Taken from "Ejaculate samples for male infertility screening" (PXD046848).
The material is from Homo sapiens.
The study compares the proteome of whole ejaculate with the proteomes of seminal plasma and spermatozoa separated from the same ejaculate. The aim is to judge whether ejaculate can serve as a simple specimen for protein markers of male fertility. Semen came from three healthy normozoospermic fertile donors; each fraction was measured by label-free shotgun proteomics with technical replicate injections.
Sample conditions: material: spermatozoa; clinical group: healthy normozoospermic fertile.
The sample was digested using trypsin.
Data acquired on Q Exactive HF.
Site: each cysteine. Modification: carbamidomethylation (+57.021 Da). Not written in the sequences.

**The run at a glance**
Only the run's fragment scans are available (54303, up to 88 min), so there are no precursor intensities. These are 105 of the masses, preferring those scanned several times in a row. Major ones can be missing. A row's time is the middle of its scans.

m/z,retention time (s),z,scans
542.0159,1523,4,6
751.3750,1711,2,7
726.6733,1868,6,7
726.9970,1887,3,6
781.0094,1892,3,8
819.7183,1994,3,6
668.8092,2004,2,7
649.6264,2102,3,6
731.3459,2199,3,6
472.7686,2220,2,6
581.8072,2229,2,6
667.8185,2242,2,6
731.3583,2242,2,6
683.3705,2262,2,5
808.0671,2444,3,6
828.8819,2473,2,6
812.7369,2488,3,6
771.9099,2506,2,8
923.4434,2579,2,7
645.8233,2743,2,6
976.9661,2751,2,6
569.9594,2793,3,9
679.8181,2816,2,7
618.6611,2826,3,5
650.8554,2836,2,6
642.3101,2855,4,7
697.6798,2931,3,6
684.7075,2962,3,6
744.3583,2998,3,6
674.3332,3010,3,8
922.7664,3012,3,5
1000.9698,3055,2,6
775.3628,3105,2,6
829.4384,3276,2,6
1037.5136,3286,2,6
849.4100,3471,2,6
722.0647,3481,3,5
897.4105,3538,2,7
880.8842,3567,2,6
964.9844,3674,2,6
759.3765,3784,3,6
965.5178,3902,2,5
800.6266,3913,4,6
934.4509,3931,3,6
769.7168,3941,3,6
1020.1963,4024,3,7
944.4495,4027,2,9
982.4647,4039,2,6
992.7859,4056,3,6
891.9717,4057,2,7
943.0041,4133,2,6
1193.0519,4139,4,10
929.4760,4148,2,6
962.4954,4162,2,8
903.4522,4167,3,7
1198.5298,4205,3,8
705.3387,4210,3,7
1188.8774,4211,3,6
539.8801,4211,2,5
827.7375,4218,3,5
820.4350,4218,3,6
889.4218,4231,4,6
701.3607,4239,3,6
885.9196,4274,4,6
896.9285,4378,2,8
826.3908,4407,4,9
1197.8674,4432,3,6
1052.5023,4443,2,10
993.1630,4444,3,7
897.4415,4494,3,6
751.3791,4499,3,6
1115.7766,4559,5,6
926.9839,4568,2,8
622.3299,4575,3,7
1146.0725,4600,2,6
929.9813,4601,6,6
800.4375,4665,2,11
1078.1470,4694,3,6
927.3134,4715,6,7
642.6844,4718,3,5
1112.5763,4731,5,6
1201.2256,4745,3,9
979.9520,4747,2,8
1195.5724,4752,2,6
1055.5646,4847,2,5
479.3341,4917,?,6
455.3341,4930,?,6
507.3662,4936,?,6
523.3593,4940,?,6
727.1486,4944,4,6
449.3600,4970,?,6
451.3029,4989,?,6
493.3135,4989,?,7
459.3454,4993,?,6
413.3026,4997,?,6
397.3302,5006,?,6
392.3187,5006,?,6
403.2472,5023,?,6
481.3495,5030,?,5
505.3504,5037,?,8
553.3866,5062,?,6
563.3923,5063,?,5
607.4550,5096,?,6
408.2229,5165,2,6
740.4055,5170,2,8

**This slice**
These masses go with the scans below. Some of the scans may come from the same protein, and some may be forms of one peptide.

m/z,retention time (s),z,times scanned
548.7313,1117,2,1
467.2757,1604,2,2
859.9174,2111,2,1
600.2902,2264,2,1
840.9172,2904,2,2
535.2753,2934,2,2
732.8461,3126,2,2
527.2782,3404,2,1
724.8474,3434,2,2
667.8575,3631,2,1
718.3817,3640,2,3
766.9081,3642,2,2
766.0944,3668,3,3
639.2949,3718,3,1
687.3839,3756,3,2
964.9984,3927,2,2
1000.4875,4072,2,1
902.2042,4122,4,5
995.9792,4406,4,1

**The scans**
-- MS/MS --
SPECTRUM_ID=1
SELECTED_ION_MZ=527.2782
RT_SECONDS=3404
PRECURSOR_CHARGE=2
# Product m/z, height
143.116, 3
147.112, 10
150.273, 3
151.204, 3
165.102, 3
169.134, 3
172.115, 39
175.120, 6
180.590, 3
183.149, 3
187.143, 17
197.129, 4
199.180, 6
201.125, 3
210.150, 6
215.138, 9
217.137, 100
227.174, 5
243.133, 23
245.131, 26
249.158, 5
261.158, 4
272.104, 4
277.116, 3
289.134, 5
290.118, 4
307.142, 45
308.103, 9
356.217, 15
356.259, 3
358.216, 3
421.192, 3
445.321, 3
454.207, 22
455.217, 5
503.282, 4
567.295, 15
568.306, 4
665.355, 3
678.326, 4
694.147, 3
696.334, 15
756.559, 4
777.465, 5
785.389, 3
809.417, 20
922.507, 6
Sequences that fit:
1. MLLELFCK (99%)
Protein: Glutathione S-transferase omega-2 (GSTO2, Q9H4Y5)
Explained peaks: {"y1": 147.112, "LL-CO internal": 199.180, "LE-CO internal": 215.138, "a2": 217.137, "LL internal": 227.174, "LE internal": 243.133, "b2": 245.131, "LF internal": 261.158, "y2-H2O": 289.134, "y2-NH3": 290.118, "y2": 307.142, "FC internal": 308.103, "LLE internal": 356.217, "b3": 358.216, "y3": 454.207, "LELF internal": 503.282, "y4": 567.295, "y5-H2O": 678.326, "y5": 696.334, "y6": 809.417, "y7": 922.507}

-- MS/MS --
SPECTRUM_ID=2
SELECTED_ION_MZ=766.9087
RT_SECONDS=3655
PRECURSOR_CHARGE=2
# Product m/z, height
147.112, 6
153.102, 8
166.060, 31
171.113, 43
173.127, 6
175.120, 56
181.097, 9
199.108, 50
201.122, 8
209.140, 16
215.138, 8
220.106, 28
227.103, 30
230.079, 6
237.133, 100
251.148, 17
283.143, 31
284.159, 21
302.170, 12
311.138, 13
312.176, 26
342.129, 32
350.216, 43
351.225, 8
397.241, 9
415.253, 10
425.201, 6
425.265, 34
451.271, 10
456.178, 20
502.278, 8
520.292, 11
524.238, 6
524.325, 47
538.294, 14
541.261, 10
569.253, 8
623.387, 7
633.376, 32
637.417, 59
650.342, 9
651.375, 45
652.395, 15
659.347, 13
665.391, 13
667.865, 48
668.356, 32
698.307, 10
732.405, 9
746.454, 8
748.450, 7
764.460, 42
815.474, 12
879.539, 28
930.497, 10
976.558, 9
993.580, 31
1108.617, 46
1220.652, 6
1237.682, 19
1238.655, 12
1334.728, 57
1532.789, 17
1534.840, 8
Sequences that fit:
1. PTPEDNLEIVLHR (99%)
Protein: Glycodelin (PAEP, P09466)
Explained peaks: {"a2": 171.113, "y1": 175.120, "b2-H2O": 181.097, "b2": 199.108, "PE internal": 227.103, "DN internal": 230.079, "y2": 312.176, "PED internal": 342.129, "b4": 425.201, "y3": 425.265, "y4": 524.325, "y5": 637.417, "y11-NH3(2+)": 659.347, "y11(2+)": 667.865, "y6-H2O": 748.450, "y7": 879.539, "y8-NH3": 976.558, "y8": 993.580, "y9": 1108.617, "y11": 1334.728}

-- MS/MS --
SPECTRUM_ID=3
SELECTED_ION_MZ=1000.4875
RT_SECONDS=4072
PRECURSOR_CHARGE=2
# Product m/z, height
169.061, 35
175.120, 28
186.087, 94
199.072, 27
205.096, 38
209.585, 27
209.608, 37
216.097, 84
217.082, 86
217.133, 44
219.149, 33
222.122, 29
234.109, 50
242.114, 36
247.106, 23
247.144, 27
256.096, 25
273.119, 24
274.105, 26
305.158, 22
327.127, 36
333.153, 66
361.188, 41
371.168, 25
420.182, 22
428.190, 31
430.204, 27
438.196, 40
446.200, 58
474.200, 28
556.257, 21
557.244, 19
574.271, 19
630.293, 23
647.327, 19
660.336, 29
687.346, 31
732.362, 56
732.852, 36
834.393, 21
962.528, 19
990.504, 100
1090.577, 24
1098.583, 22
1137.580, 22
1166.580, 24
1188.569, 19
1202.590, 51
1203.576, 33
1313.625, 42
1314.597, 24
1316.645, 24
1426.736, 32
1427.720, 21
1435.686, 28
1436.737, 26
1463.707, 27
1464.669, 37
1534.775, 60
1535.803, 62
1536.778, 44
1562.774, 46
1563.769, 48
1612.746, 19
Sequences that fit:
1. SGPFGQIFRPDNFVFGQS (99%)
Protein: Tubulin beta-4B chain (TUBB4B, P68371) (or a close relative)
Explained peaks: {"GQ internal": 186.087, "FG internal": 205.096, "y2-H2O": 216.097, "y2-NH3": 217.082, "FV-CO internal": 219.149, "y2": 234.109, "b3": 242.114, "FV internal": 247.144, "y3-H2O": 273.119, "y3-NH3": 274.105, "FGQ internal": 333.153, "NFV internal": 361.188, "b4-H2O": 371.168, "y4-H2O": 420.182, "b5-H2O": 428.190, "y4": 438.196, "b5": 446.200, "PDNF internal": 474.200, "b6-H2O": 556.257, "b6-NH3": 557.244, "b6": 574.271, "b7": 687.346, "b13(2+)": 732.362, "b9": 990.504, "y10": 1166.580, "b11": 1202.590, "y11": 1313.625, "b12": 1316.645, "y12": 1426.736, "b13": 1463.707, "a14": 1534.775, "y13-H2O": 1536.778, "b14": 1562.774, "b14 isotope": 1563.769}

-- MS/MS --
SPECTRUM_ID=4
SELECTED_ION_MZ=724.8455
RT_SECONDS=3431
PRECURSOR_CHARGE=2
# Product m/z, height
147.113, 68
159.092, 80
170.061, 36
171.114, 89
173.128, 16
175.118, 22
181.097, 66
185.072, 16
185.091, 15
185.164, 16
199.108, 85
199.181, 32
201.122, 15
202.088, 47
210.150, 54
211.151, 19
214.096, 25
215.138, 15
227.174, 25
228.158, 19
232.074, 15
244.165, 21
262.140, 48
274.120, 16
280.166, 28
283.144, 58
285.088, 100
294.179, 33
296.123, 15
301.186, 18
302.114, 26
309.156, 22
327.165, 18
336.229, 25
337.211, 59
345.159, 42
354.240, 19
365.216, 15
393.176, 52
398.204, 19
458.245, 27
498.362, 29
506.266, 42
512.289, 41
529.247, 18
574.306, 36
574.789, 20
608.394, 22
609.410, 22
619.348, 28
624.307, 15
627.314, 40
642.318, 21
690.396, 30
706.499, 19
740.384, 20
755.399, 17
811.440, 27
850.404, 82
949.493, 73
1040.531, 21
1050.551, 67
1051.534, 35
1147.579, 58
Sequences that fit:
1. WDPTVCALLMDK (90%)
Protein: Glutathione S-transferase omega-2 (GSTO2, Q9H4Y5)
Explained peaks: {"y1": 147.113, "Imm-W": 159.092, "y2": 262.140, "a2": 274.120, "b2": 302.114, "CAL internal": 345.159, "y3": 393.176, "CALL internal": 458.245, "y4": 506.266, "PTVCA internal": 529.247, "y10(2+)": 574.306, "y5": 619.348, "y6": 690.396, "y7": 850.404, "y8": 949.493, "y9": 1050.551, "y10": 1147.579}

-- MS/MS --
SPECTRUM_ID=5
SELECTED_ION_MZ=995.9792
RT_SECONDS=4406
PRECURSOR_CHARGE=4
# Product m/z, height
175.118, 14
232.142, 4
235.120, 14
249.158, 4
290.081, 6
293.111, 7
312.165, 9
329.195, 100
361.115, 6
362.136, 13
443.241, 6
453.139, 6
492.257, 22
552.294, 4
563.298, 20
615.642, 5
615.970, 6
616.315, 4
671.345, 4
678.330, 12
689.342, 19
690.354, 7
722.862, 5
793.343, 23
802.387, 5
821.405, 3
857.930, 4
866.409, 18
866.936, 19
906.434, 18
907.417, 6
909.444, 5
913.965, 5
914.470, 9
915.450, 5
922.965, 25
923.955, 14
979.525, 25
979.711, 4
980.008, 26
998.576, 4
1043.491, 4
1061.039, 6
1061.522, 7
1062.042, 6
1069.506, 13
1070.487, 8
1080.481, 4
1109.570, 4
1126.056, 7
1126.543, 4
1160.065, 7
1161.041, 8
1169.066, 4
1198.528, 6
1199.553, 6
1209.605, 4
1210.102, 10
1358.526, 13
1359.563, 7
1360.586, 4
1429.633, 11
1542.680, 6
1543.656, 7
Sequences that fit:
1. HPFGHIPVLETSQCQLIYESVIACEYLDDAYPGR selected as M+3 (98%)
Protein: Glutathione S-transferase omega-2 (GSTO2, Q9H4Y5)
Explained peaks: {"y1": 175.118, "y2": 232.142, "b2": 235.120, "CE internal": 290.081, "y3-NH3": 312.165, "y3": 329.195, "b8(2+)": 443.241, "y4": 492.257, "PFGHI internal": 552.294, "y5": 563.298, "b16(3+)": 615.642, "b6-H2O": 671.345, "y6": 678.330, "b6": 689.342, "y7": 793.343, "b14(2+)": 802.387, "b15(2+)": 866.409, "y8": 906.434, "b16-H2O(2+)": 913.965, "b16-H2O(2+) isotope": 914.470, "b16(2+)": 922.965, "b9": 998.576, "b18(2+)": 1061.039, "y9": 1069.506, "b10-H2O": 1109.570, "b20-H2O(2+)": 1160.065, "b20(2+)": 1169.066, "y10": 1198.528, "y31(3+)": 1199.553, "b21-H2O(2+)": 1209.605, "b21-NH3(2+)": 1210.102, "y12": 1429.633, "y13": 1542.680}

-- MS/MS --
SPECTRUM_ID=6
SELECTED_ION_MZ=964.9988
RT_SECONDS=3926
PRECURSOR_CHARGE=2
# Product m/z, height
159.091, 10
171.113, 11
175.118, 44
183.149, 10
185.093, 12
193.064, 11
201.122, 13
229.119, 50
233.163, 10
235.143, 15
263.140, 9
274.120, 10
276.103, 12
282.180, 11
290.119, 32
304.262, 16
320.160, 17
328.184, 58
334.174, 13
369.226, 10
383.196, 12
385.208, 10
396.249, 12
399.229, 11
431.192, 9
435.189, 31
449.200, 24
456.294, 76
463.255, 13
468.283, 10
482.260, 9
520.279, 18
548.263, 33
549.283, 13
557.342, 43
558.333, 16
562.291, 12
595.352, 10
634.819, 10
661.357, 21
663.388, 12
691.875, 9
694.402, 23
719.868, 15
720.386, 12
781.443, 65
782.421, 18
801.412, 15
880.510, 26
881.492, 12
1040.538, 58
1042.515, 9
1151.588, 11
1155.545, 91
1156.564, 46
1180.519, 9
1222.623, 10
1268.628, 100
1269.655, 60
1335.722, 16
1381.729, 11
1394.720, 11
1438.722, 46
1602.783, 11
Sequences that fit:
1. LDVYGILDCVSHTPALR (99%)
Protein: Glutathione S-transferase omega-2 (GSTO2, Q9H4Y5)
Explained peaks: {"GI internal": 171.113, "y1": 175.118, "a2": 201.122, "b2": 229.119, "VY-CO internal": 235.143, "VY internal": 263.140, "PAL internal": 282.180, "VYG internal": 320.160, "b3": 328.184, "DVYG internal": 435.189, "y4": 456.294, "a5": 520.279, "b5": 548.263, "y5": 557.342, "y11(2+)": 634.819, "b6": 661.357, "y6": 694.402, "y13(2+)": 719.868, "y7": 781.443, "y14(2+)": 801.412, "y8": 880.510, "y9": 1040.538, "y10": 1155.545, "y11": 1268.628, "y12": 1381.729, "y13": 1438.722}

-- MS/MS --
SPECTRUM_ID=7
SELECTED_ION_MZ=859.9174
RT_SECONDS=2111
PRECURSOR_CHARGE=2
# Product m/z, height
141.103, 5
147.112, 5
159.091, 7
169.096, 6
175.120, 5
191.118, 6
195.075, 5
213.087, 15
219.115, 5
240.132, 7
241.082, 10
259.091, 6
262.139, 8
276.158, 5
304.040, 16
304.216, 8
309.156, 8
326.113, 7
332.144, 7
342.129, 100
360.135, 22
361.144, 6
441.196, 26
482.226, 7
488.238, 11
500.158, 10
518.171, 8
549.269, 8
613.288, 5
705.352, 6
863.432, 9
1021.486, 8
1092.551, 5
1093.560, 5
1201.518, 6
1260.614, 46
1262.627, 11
Sequences that fit:
1. [+42.0106]-SETVPAASASAGVAAMEK (99%)
Protein: Histone H1t (H1-6, P22492)
Explained peaks: {"PA-CO internal": 141.103, "y1": 147.112, "PA internal": 169.096, "PAA internal": 240.132, "b2-H2O": 241.082, "b2": 259.091, "y2": 276.158, "a3": 332.144, "b3-H2O": 342.129, "b3": 360.135, "b4-H2O": 441.196, "y5": 549.269, "y7": 705.352, "y9": 863.432, "y11": 1021.486, "y12": 1092.551, "y12 isotope": 1093.560, "y14": 1260.614}

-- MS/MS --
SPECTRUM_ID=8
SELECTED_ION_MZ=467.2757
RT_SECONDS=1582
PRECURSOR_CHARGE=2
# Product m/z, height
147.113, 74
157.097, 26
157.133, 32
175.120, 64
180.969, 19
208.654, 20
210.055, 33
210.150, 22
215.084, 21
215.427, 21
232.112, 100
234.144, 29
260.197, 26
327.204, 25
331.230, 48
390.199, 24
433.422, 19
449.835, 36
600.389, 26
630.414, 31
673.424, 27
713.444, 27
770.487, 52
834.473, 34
Sequences that fit:
1. VGM[+15.9949]SLVALK (99%)
Protein: Histone H1t (H1-6, P22492)
Explained peaks: {"y1": 147.113, "b2": 157.097, "y2": 260.197, "y3": 331.230, "y6": 630.414, "y8": 834.473}

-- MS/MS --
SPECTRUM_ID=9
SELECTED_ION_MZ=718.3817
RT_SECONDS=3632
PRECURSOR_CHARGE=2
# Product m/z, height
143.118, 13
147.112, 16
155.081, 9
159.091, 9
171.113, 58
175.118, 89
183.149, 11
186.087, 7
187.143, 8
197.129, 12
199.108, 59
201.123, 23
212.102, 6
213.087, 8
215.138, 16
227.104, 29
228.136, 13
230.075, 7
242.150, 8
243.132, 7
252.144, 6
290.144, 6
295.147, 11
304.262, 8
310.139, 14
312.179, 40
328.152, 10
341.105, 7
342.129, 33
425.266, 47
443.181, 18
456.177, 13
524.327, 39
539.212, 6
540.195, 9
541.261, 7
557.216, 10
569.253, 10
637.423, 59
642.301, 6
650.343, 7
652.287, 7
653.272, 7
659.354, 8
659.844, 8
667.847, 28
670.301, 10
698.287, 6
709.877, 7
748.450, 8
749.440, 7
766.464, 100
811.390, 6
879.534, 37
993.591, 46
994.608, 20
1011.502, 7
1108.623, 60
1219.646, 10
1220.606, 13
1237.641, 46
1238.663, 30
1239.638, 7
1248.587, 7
Against scan 2, the neutral mass is about 97.05 Da lighter. Shared peaks include scan 2's y1, y2, y3, y4, y5, y7, y8 and y9. Shifted by that mass: scan 2's b4 to 328.152 (b3 here).
Sequences that fit:
1. TPEDNLEIVLHR (99%)
Protein: Glycodelin (PAEP, P09466)
Explained peaks: {"a2": 171.113, "y1": 175.118, "b2": 199.108, "PE internal": 227.104, "NL internal": 228.136, "y2-NH3": 295.147, "b3-H2O": 310.139, "y2": 312.179, "b3": 328.152, "PED internal": 342.129, "y3": 425.266, "b4": 443.181, "PEDN internal": 456.177, "y4": 524.327, "b5-H2O": 539.212, "b5-NH3": 540.195, "b5": 557.216, "y5": 637.423, "b6-H2O": 652.287, "b6-NH3": 653.272, "y11-NH3(2+)": 659.354, "y11(2+)": 667.847, "b6": 670.301, "parent-NH3(2+)": 709.877, "y6-H2O": 748.450, "y6-NH3": 749.440, "y6": 766.464, "y7": 879.534, "y8": 993.591, "b9": 1011.502, "y9": 1108.623, "y10-H2O": 1219.646, "y10-NH3": 1220.606, "y10": 1237.641}

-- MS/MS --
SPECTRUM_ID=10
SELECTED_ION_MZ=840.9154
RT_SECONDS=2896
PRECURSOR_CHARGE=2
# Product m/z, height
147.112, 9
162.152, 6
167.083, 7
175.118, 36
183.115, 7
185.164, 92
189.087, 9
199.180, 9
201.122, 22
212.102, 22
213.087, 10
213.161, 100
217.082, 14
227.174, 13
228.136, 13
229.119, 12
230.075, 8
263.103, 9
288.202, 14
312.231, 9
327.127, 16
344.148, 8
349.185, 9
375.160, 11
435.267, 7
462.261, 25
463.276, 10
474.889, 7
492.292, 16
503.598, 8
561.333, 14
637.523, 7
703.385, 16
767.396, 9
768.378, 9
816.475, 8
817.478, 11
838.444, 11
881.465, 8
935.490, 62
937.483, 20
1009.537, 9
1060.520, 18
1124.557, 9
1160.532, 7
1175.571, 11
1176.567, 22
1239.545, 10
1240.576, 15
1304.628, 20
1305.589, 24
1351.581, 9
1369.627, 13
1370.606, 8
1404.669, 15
Sequences that fit:
1. VLVEDDEIM[+15.9949]Q[+0.9840]GFIR (95%)
Protein: Glycodelin (PAEP, P09466)
Explained peaks: {"y1": 175.118, "a2": 185.164, "b2": 213.161, "y2": 288.202, "b3": 312.231, "VED internal": 344.148, "y3": 435.267, "y4": 492.292, "y6": 768.378, "y7": 881.465, "y10-CH4SO": 1176.567, "y10": 1240.576, "y11-H2O": 1351.581, "y11": 1369.627, "y12-CH4SO": 1404.669}

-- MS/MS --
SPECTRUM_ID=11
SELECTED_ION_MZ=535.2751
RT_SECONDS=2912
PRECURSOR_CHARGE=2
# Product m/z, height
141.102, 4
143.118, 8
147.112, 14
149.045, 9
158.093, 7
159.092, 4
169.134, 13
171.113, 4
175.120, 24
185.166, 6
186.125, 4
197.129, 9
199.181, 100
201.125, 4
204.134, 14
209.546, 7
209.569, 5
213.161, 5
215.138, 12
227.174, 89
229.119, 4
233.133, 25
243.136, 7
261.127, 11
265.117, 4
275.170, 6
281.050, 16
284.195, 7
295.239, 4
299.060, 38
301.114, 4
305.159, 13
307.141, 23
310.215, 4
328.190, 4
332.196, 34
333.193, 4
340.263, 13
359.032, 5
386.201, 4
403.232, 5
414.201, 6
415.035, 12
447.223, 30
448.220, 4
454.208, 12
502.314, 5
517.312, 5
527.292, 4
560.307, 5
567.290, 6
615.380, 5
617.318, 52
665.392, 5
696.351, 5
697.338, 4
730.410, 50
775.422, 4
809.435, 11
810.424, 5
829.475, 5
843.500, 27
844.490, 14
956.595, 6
Relative to scan 1, this peptide measures about 15.99 Da heavier. Recurring here: scan 1's y1, y2, y3, y4, y5 and y6. Shifted by that mass: that scan's b2 to 261.127.
Sequences that fit:
1. M[+15.9949]LLELFCK (90%)
Protein: Glutathione S-transferase omega-2 (GSTO2, Q9H4Y5)
Explained peaks: {"y1": 147.112, "b2-CH4SO": 197.129, "a2": 233.133, "b2": 261.127, "y2": 307.141, "y3": 454.208, "y4": 567.290, "y5": 696.351, "y6": 809.435}

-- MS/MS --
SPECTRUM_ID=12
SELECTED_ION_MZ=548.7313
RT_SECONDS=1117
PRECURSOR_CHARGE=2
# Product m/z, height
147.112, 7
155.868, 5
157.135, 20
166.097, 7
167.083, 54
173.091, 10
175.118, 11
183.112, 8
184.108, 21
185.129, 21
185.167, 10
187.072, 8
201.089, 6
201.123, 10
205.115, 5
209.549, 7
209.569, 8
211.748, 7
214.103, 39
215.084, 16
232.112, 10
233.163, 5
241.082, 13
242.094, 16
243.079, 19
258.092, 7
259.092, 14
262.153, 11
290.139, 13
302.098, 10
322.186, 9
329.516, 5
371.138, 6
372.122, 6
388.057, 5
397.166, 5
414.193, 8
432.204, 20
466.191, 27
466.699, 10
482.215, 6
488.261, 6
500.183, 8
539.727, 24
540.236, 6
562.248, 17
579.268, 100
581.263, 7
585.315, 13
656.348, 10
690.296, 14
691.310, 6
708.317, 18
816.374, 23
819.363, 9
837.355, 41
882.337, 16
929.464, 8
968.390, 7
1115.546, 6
Sequences that fit:
1. QMEEPCRF (99%)
Protein: Glycodelin (PAEP, P09466)
Explained peaks: {"a2": 232.112, "EE-H2O internal": 241.082, "b2-H2O": 242.094, "b2-NH3": 243.079, "PC internal": 258.092, "EE internal": 259.092, "y4(2+)": 290.139, "y2": 322.186, "b3-H2O": 371.138, "b3-NH3": 372.122, "PCR internal": 414.193, "b7(2+)": 466.191, "y3": 482.215, "b4-H2O": 500.183, "parent-H2O(2+)": 539.727, "y4-NH3": 562.248, "y4": 579.268, "y5-H2O": 690.296, "y5": 708.317, "y6": 837.355, "y7": 968.390}

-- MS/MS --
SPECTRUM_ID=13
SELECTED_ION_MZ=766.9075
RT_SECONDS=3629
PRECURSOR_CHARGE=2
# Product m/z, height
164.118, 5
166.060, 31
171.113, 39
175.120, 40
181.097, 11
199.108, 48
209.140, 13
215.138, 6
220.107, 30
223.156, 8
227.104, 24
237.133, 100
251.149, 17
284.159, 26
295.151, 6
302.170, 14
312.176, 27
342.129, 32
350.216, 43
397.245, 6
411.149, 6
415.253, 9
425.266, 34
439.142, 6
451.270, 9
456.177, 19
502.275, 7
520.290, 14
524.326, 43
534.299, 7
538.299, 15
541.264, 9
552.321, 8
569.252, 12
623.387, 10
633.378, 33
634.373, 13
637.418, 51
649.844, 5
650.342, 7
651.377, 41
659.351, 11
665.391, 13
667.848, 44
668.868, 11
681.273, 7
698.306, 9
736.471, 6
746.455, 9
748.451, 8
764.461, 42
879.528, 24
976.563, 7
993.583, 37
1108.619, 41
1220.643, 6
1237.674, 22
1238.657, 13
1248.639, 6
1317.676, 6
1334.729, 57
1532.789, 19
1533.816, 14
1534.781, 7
Same precursor as scan 2 and at about the same time. The peaks in common include scan 2's y2, y3, y4, y5, y7, y8, y9 and y11.
Sequences that fit:
1. PTPEDNLEIVLHR (99%)
Protein: Glycodelin (PAEP, P09466)
Explained peaks: {"a2": 171.113, "y1": 175.120, "b2-H2O": 181.097, "b2": 199.108, "LH-CO internal": 223.156, "PE internal": 227.104, "LH internal": 251.149, "y2-NH3": 295.151, "y2": 312.176, "PED internal": 342.129, "y3": 425.266, "PEDN internal": 456.177, "y4": 524.326, "y5": 637.418, "y11-NH3(2+)": 659.351, "y11(2+)": 667.848, "PEDNLE internal": 698.306, "y6-H2O": 748.451, "y7": 879.528, "y8-NH3": 976.563, "y8": 993.583, "y9": 1108.619, "y10-NH3": 1220.643, "y10": 1237.674, "y11-NH3": 1317.676, "y11": 1334.729}

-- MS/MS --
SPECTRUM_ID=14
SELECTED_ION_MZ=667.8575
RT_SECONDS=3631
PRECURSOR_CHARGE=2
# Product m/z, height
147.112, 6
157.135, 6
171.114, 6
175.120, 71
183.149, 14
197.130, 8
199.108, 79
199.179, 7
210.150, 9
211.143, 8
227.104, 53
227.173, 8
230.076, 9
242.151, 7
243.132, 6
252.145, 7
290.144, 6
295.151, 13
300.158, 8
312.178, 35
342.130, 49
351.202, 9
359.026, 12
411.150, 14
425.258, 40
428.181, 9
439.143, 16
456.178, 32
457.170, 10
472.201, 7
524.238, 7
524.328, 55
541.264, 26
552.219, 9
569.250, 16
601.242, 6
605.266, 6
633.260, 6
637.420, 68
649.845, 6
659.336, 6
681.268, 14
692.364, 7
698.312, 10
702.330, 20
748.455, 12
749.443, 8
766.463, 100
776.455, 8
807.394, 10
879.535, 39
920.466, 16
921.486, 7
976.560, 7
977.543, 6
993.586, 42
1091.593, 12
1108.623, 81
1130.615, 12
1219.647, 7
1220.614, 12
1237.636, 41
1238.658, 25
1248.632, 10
Relative to scan 9, this peptide measures about 101.05 Da lighter. Shared peaks include scan 9's y3, y4, y5, y6, y7, y8, y9 and y10. Shifted by that mass: scan 9's b3 to 227.104 (b2 here), b4 to 342.130 (b3 here), b5 to 456.178 (b4 here), b6 to 569.250 (b5 here).
Sequences that fit:
1. PEDNLEIVLHR (99%)
Protein: Glycodelin (PAEP, P09466)
Explained peaks: {"y1": 175.120, "a2": 199.108, "b2": 227.104, "DN internal": 230.076, "LE internal": 243.132, "y2-NH3": 295.151, "y2": 312.178, "b3": 342.130, "y3": 425.258, "a4": 428.181, "b4-NH3": 439.143, "b4": 456.178, "EDNL internal": 472.201, "y4": 524.328, "a5": 541.264, "b5-NH3": 552.219, "b5": 569.250, "y5": 637.420, "parent-NH3(2+)": 659.336, "b6-NH3": 681.268, "b6": 698.312, "y6-H2O": 748.455, "y6-NH3": 749.443, "y6": 766.463, "y7": 879.535, "y8-NH3": 976.560, "y8": 993.586, "y9-NH3": 1091.593, "y9": 1108.623, "y10-H2O": 1219.647, "y10-NH3": 1220.614, "y10": 1237.636}

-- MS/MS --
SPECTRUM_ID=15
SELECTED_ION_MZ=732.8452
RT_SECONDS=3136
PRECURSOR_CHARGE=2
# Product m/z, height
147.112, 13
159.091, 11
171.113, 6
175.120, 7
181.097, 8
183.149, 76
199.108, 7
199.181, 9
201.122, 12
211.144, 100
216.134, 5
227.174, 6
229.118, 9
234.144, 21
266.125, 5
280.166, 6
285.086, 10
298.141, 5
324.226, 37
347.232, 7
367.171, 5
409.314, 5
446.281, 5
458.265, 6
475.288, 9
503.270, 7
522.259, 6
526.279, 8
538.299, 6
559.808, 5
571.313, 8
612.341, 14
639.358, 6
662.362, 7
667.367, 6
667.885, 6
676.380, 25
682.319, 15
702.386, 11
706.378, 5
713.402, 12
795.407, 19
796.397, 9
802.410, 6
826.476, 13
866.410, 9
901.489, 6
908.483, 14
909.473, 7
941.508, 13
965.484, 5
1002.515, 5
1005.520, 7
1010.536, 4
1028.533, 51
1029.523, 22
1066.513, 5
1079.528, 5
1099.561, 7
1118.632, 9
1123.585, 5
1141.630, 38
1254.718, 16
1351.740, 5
Relative to scan 4, this peptide measures about 16.00 Da heavier. Recurring here: scan 4's y1. Shifted by that mass: that scan's y4 to 522.259, y7 to 866.410, y8 to 965.484.
Sequences that fit:
1. WDPTVCALLM[+15.9949]DK (90%)
Protein: Glutathione S-transferase omega-2 (GSTO2, Q9H4Y5)
Explained peaks: {"y1": 147.112, "Imm-W": 159.091, "y4": 522.259, "y6": 706.378, "y7-CH4SO": 802.410, "y7": 866.410, "y8": 965.484, "y9": 1066.513}
Looks chimeric with: IPLLSDLTHQISK/2 at m/z 732.92, with b2 211.144, y2 234.144, b3 324.226, y4 475.288, y5 612.341, y7 826.476, y8 941.508, y9 1028.533

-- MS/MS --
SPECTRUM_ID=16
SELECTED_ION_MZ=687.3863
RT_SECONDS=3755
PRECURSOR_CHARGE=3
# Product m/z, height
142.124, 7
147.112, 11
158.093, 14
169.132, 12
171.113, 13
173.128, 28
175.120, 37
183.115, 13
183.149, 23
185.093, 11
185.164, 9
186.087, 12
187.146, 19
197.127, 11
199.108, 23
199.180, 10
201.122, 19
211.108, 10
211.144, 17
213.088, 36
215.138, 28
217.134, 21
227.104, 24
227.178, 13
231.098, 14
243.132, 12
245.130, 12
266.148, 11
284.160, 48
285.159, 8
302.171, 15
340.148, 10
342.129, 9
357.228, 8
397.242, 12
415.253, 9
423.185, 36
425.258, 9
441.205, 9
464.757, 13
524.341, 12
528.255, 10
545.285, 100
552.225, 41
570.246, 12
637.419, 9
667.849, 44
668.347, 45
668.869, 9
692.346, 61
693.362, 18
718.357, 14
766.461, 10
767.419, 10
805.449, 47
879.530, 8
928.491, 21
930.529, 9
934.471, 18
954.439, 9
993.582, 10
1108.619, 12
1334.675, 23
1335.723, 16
Relative to scan 2, the neutral mass is about 527.33 Da heavier. Recurring here: scan 2's y1, y3, y5, y7, y8, y9 and y11(2+).
Sequences that fit:
1. ITSLLPTPEDNLEIVLHR (99%)
Protein: Glycodelin (PAEP, P09466)
Explained peaks: {"y1-NH3": 158.093, "y1": 175.120, "a2": 187.146, "b2-H2O": 197.127, "b2": 215.138, "b3-H2O": 284.160, "b3": 302.171, "PED internal": 342.129, "b4-H2O": 397.242, "b4": 415.253, "y3": 425.258, "y5": 637.419, "y11(2+)": 667.849, "y11(2+) isotope": 668.347, "y6": 766.461, "y7": 879.530, "y8": 993.582, "y9": 1108.619}

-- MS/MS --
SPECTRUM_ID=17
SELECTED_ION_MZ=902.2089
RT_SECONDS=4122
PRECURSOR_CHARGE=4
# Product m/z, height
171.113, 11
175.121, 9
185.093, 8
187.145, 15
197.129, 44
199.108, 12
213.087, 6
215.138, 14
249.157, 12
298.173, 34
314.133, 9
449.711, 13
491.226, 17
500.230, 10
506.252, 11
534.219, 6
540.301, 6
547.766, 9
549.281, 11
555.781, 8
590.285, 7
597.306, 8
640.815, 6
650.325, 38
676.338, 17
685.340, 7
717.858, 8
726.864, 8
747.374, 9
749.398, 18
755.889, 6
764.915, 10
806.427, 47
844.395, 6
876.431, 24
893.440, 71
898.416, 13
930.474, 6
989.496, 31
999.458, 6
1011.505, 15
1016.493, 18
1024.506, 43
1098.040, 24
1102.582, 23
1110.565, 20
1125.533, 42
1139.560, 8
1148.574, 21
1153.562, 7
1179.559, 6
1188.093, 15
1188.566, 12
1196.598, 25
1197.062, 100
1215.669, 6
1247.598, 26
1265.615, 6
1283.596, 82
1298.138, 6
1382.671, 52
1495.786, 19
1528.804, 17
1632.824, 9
Sequences that fit: unassigned

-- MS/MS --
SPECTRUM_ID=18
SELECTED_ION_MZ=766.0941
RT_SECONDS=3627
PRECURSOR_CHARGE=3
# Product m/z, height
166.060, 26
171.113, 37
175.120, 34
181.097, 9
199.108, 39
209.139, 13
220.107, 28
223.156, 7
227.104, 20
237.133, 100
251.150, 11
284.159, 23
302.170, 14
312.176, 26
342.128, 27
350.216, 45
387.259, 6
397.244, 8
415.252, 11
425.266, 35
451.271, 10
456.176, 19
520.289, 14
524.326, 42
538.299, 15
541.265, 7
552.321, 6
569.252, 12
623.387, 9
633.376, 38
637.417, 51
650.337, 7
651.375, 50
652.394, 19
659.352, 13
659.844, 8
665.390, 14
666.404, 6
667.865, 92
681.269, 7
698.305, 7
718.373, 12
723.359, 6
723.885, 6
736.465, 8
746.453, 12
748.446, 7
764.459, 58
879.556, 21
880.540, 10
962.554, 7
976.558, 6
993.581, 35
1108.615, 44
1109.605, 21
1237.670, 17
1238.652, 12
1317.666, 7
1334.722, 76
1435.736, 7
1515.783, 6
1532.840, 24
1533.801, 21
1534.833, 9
Compared with scan 16, this peptide measures about 236.12 Da heavier. Shared peaks include that scan's y1, y3, y5, y8 and y9. Shifted by that mass: that scan's b2 to 451.271 (b4 here), b3 to 538.299 (b5 here), b4 to 651.375 (b6 here).
Sequences that fit:
1. VHITSLLPTPEDNLEIVLHR (99%)
Protein: Glycodelin (PAEP, P09466)
Explained peaks: {"PT-CO internal": 171.113, "y1": 175.120, "PT-H2O internal": 181.097, "PT internal": 199.108, "a2": 209.139, "HI-CO internal": 223.156, "PE internal": 227.104, "b2": 237.133, "HI internal": 251.150, "ITS-H2O internal": 284.159, "ITS internal": 302.170, "y2": 312.176, "PED internal": 342.128, "b3": 350.216, "ITSL internal": 415.252, "y3": 425.266, "b4": 451.271, "b5-H2O": 520.289, "y4": 524.326, "b5": 538.299, "PEDNL internal": 569.252, "a6": 623.387, "b6-H2O": 633.376, "y5": 637.417, "b6": 651.375, "y11-NH3(2+)": 659.352, "y11(2+)": 667.865, "y12(2+)": 718.373, "b7-H2O": 746.453, "y6-H2O": 748.446, "b7": 764.459, "y7": 879.556, "b9": 962.554, "y8-NH3": 976.558, "y8": 993.581, "y9": 1108.615, "y10": 1237.670, "y11-NH3": 1317.666, "y11": 1334.722, "y12": 1435.736, "y13-NH3": 1515.783}

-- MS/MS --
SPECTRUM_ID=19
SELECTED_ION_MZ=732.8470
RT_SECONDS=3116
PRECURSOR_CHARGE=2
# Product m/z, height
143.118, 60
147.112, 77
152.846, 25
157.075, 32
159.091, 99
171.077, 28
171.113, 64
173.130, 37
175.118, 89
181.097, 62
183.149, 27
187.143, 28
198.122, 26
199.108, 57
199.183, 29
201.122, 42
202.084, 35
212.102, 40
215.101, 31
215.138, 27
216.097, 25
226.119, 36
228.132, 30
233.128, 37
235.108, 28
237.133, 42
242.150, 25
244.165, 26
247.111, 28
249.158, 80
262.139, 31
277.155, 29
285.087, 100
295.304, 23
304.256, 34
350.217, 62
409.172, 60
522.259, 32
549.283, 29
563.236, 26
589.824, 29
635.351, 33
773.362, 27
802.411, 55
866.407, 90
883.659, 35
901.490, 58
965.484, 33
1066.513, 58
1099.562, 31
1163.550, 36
The same precursor as scan 15 and at about the same time. The peaks in common include that scan's y1, y4, y7, y8 and y9.
Sequences that fit:
1. WDPTVCALLM[+15.9949]DK (99%)
Protein: Glutathione S-transferase omega-2 (GSTO2, Q9H4Y5)
Explained peaks: {"y1": 147.112, "Imm-W": 159.091, "y2": 262.139, "y3": 409.172, "y4": 522.259, "y5": 635.351, "y7-CH4SO": 802.411, "y7": 866.407, "y8": 965.484, "y9": 1066.513}

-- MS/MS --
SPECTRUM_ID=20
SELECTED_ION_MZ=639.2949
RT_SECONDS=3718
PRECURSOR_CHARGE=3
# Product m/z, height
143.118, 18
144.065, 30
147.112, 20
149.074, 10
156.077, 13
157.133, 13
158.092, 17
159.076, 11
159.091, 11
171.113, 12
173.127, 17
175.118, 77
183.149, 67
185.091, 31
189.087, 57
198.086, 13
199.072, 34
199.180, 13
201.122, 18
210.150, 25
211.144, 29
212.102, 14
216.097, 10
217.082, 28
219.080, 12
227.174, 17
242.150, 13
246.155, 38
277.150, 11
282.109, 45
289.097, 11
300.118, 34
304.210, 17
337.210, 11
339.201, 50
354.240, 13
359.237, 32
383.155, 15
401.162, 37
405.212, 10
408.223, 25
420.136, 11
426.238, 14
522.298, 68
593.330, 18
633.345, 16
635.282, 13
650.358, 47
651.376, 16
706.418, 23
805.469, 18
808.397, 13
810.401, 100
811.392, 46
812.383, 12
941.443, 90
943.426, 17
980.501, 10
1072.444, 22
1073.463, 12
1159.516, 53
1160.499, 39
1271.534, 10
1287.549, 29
Sequences that fit:
1. DTTTPIQSMMCQYLAR (99%)
Protein: Glycodelin (PAEP, P09466)
Explained peaks: {"y1-NH3": 158.092, "y1": 175.118, "PI-CO internal": 183.149, "a2": 189.087, "QS-H2O internal": 198.086, "b2-H2O": 199.072, "PI internal": 211.144, "QS internal": 216.097, "b2": 217.082, "SM internal": 219.080, "IQ internal": 242.150, "y2": 246.155, "CQ internal": 289.097, "b3-H2O": 300.118, "PIQ internal": 339.201, "y3": 359.237, "b4-H2O": 401.162, "QYL internal": 405.212, "MCQ internal": 420.136, "y4": 522.298, "y5-NH3": 633.345, "y10-H2O(2+)": 635.282, "y5": 650.358, "y6": 810.401, "y7": 941.443, "y9": 1159.516, "y10": 1287.549}

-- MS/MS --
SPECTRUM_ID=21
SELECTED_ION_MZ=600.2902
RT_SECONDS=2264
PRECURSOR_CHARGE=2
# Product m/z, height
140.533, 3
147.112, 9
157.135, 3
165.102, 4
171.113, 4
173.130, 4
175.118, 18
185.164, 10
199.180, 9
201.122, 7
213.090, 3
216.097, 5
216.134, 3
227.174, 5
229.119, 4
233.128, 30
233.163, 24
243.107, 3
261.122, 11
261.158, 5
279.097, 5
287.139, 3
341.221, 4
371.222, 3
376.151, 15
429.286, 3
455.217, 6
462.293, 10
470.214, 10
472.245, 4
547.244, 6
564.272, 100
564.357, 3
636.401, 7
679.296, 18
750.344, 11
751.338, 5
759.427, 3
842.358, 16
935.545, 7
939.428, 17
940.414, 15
Sequences that fit:
1. LFPYDPYER (99%)
Protein: Glutathione S-transferase omega-2 (GSTO2, Q9H4Y5)
Explained peaks: {"y1": 175.118, "PY-CO internal": 233.128, "a2": 233.163, "PY internal": 261.122, "b2": 261.158, "YD internal": 279.097, "y2-NH3": 287.139, "PYD internal": 376.151, "y7(2+)": 470.214, "y4-NH3": 547.244, "y4": 564.272, "y5": 679.296, "y6": 842.358, "y7": 939.428}

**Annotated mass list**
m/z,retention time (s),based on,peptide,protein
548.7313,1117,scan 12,QMEEPCRF,PAEP
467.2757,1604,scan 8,VGM[+15.9949]SLVALK,H1-6
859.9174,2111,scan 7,[+42.0106]-SETVPAASASAGVAAMEK,H1-6
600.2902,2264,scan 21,LFPYDPYER,GSTO2
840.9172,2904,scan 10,VLVEDDEIM[+15.9949]Q[+0.9840]GFIR,PAEP
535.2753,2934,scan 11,M[+15.9949]LLELFCK,GSTO2
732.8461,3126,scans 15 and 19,WDPTVCALLM[+15.9949]DK,GSTO2
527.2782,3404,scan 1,MLLELFCK,GSTO2
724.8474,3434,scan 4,WDPTVCALLMDK,GSTO2
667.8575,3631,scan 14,PEDNLEIVLHR,PAEP
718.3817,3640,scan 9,TPEDNLEIVLHR,PAEP
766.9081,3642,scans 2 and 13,PTPEDNLEIVLHR,PAEP
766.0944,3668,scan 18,VHITSLLPTPEDNLEIVLHR,PAEP
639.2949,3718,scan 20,DTTTPIQSMMCQYLAR,PAEP
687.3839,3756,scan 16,ITSLLPTPEDNLEIVLHR,PAEP
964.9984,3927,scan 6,LDVYGILDCVSHTPALR,GSTO2
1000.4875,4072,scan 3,SGPFGQIFRPDNFVFGQS,TUBB4B (or a close relative)
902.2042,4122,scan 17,not assigned,-
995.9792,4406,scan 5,HPFGHIPVLETSQCQLIYESVIACEYLDDAYPGR selected as M+3,GSTO2

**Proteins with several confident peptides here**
- Scans 1, 4, 5, 6, 11, 15, 19 and 21: 5 peptides of Glutathione S-transferase omega-2 (GSTO2, Q9H4Y5). These scans cover residues 67-100, 102-110, 115-122, 185-201 and 209-220 of its 243 residues.
- Scans 2, 9, 10, 12, 13, 14, 16, 18 and 20: 8 peptides of Glycodelin (PAEP, P09466). These scans cover residues 59-78, 127-156 and 173-180 of its 180 residues.
- Scans 7 and 8: 2 peptides of Histone H1t (H1-6, P22492). These scans cover residues 2-19 and 59-67 of its 207 residues.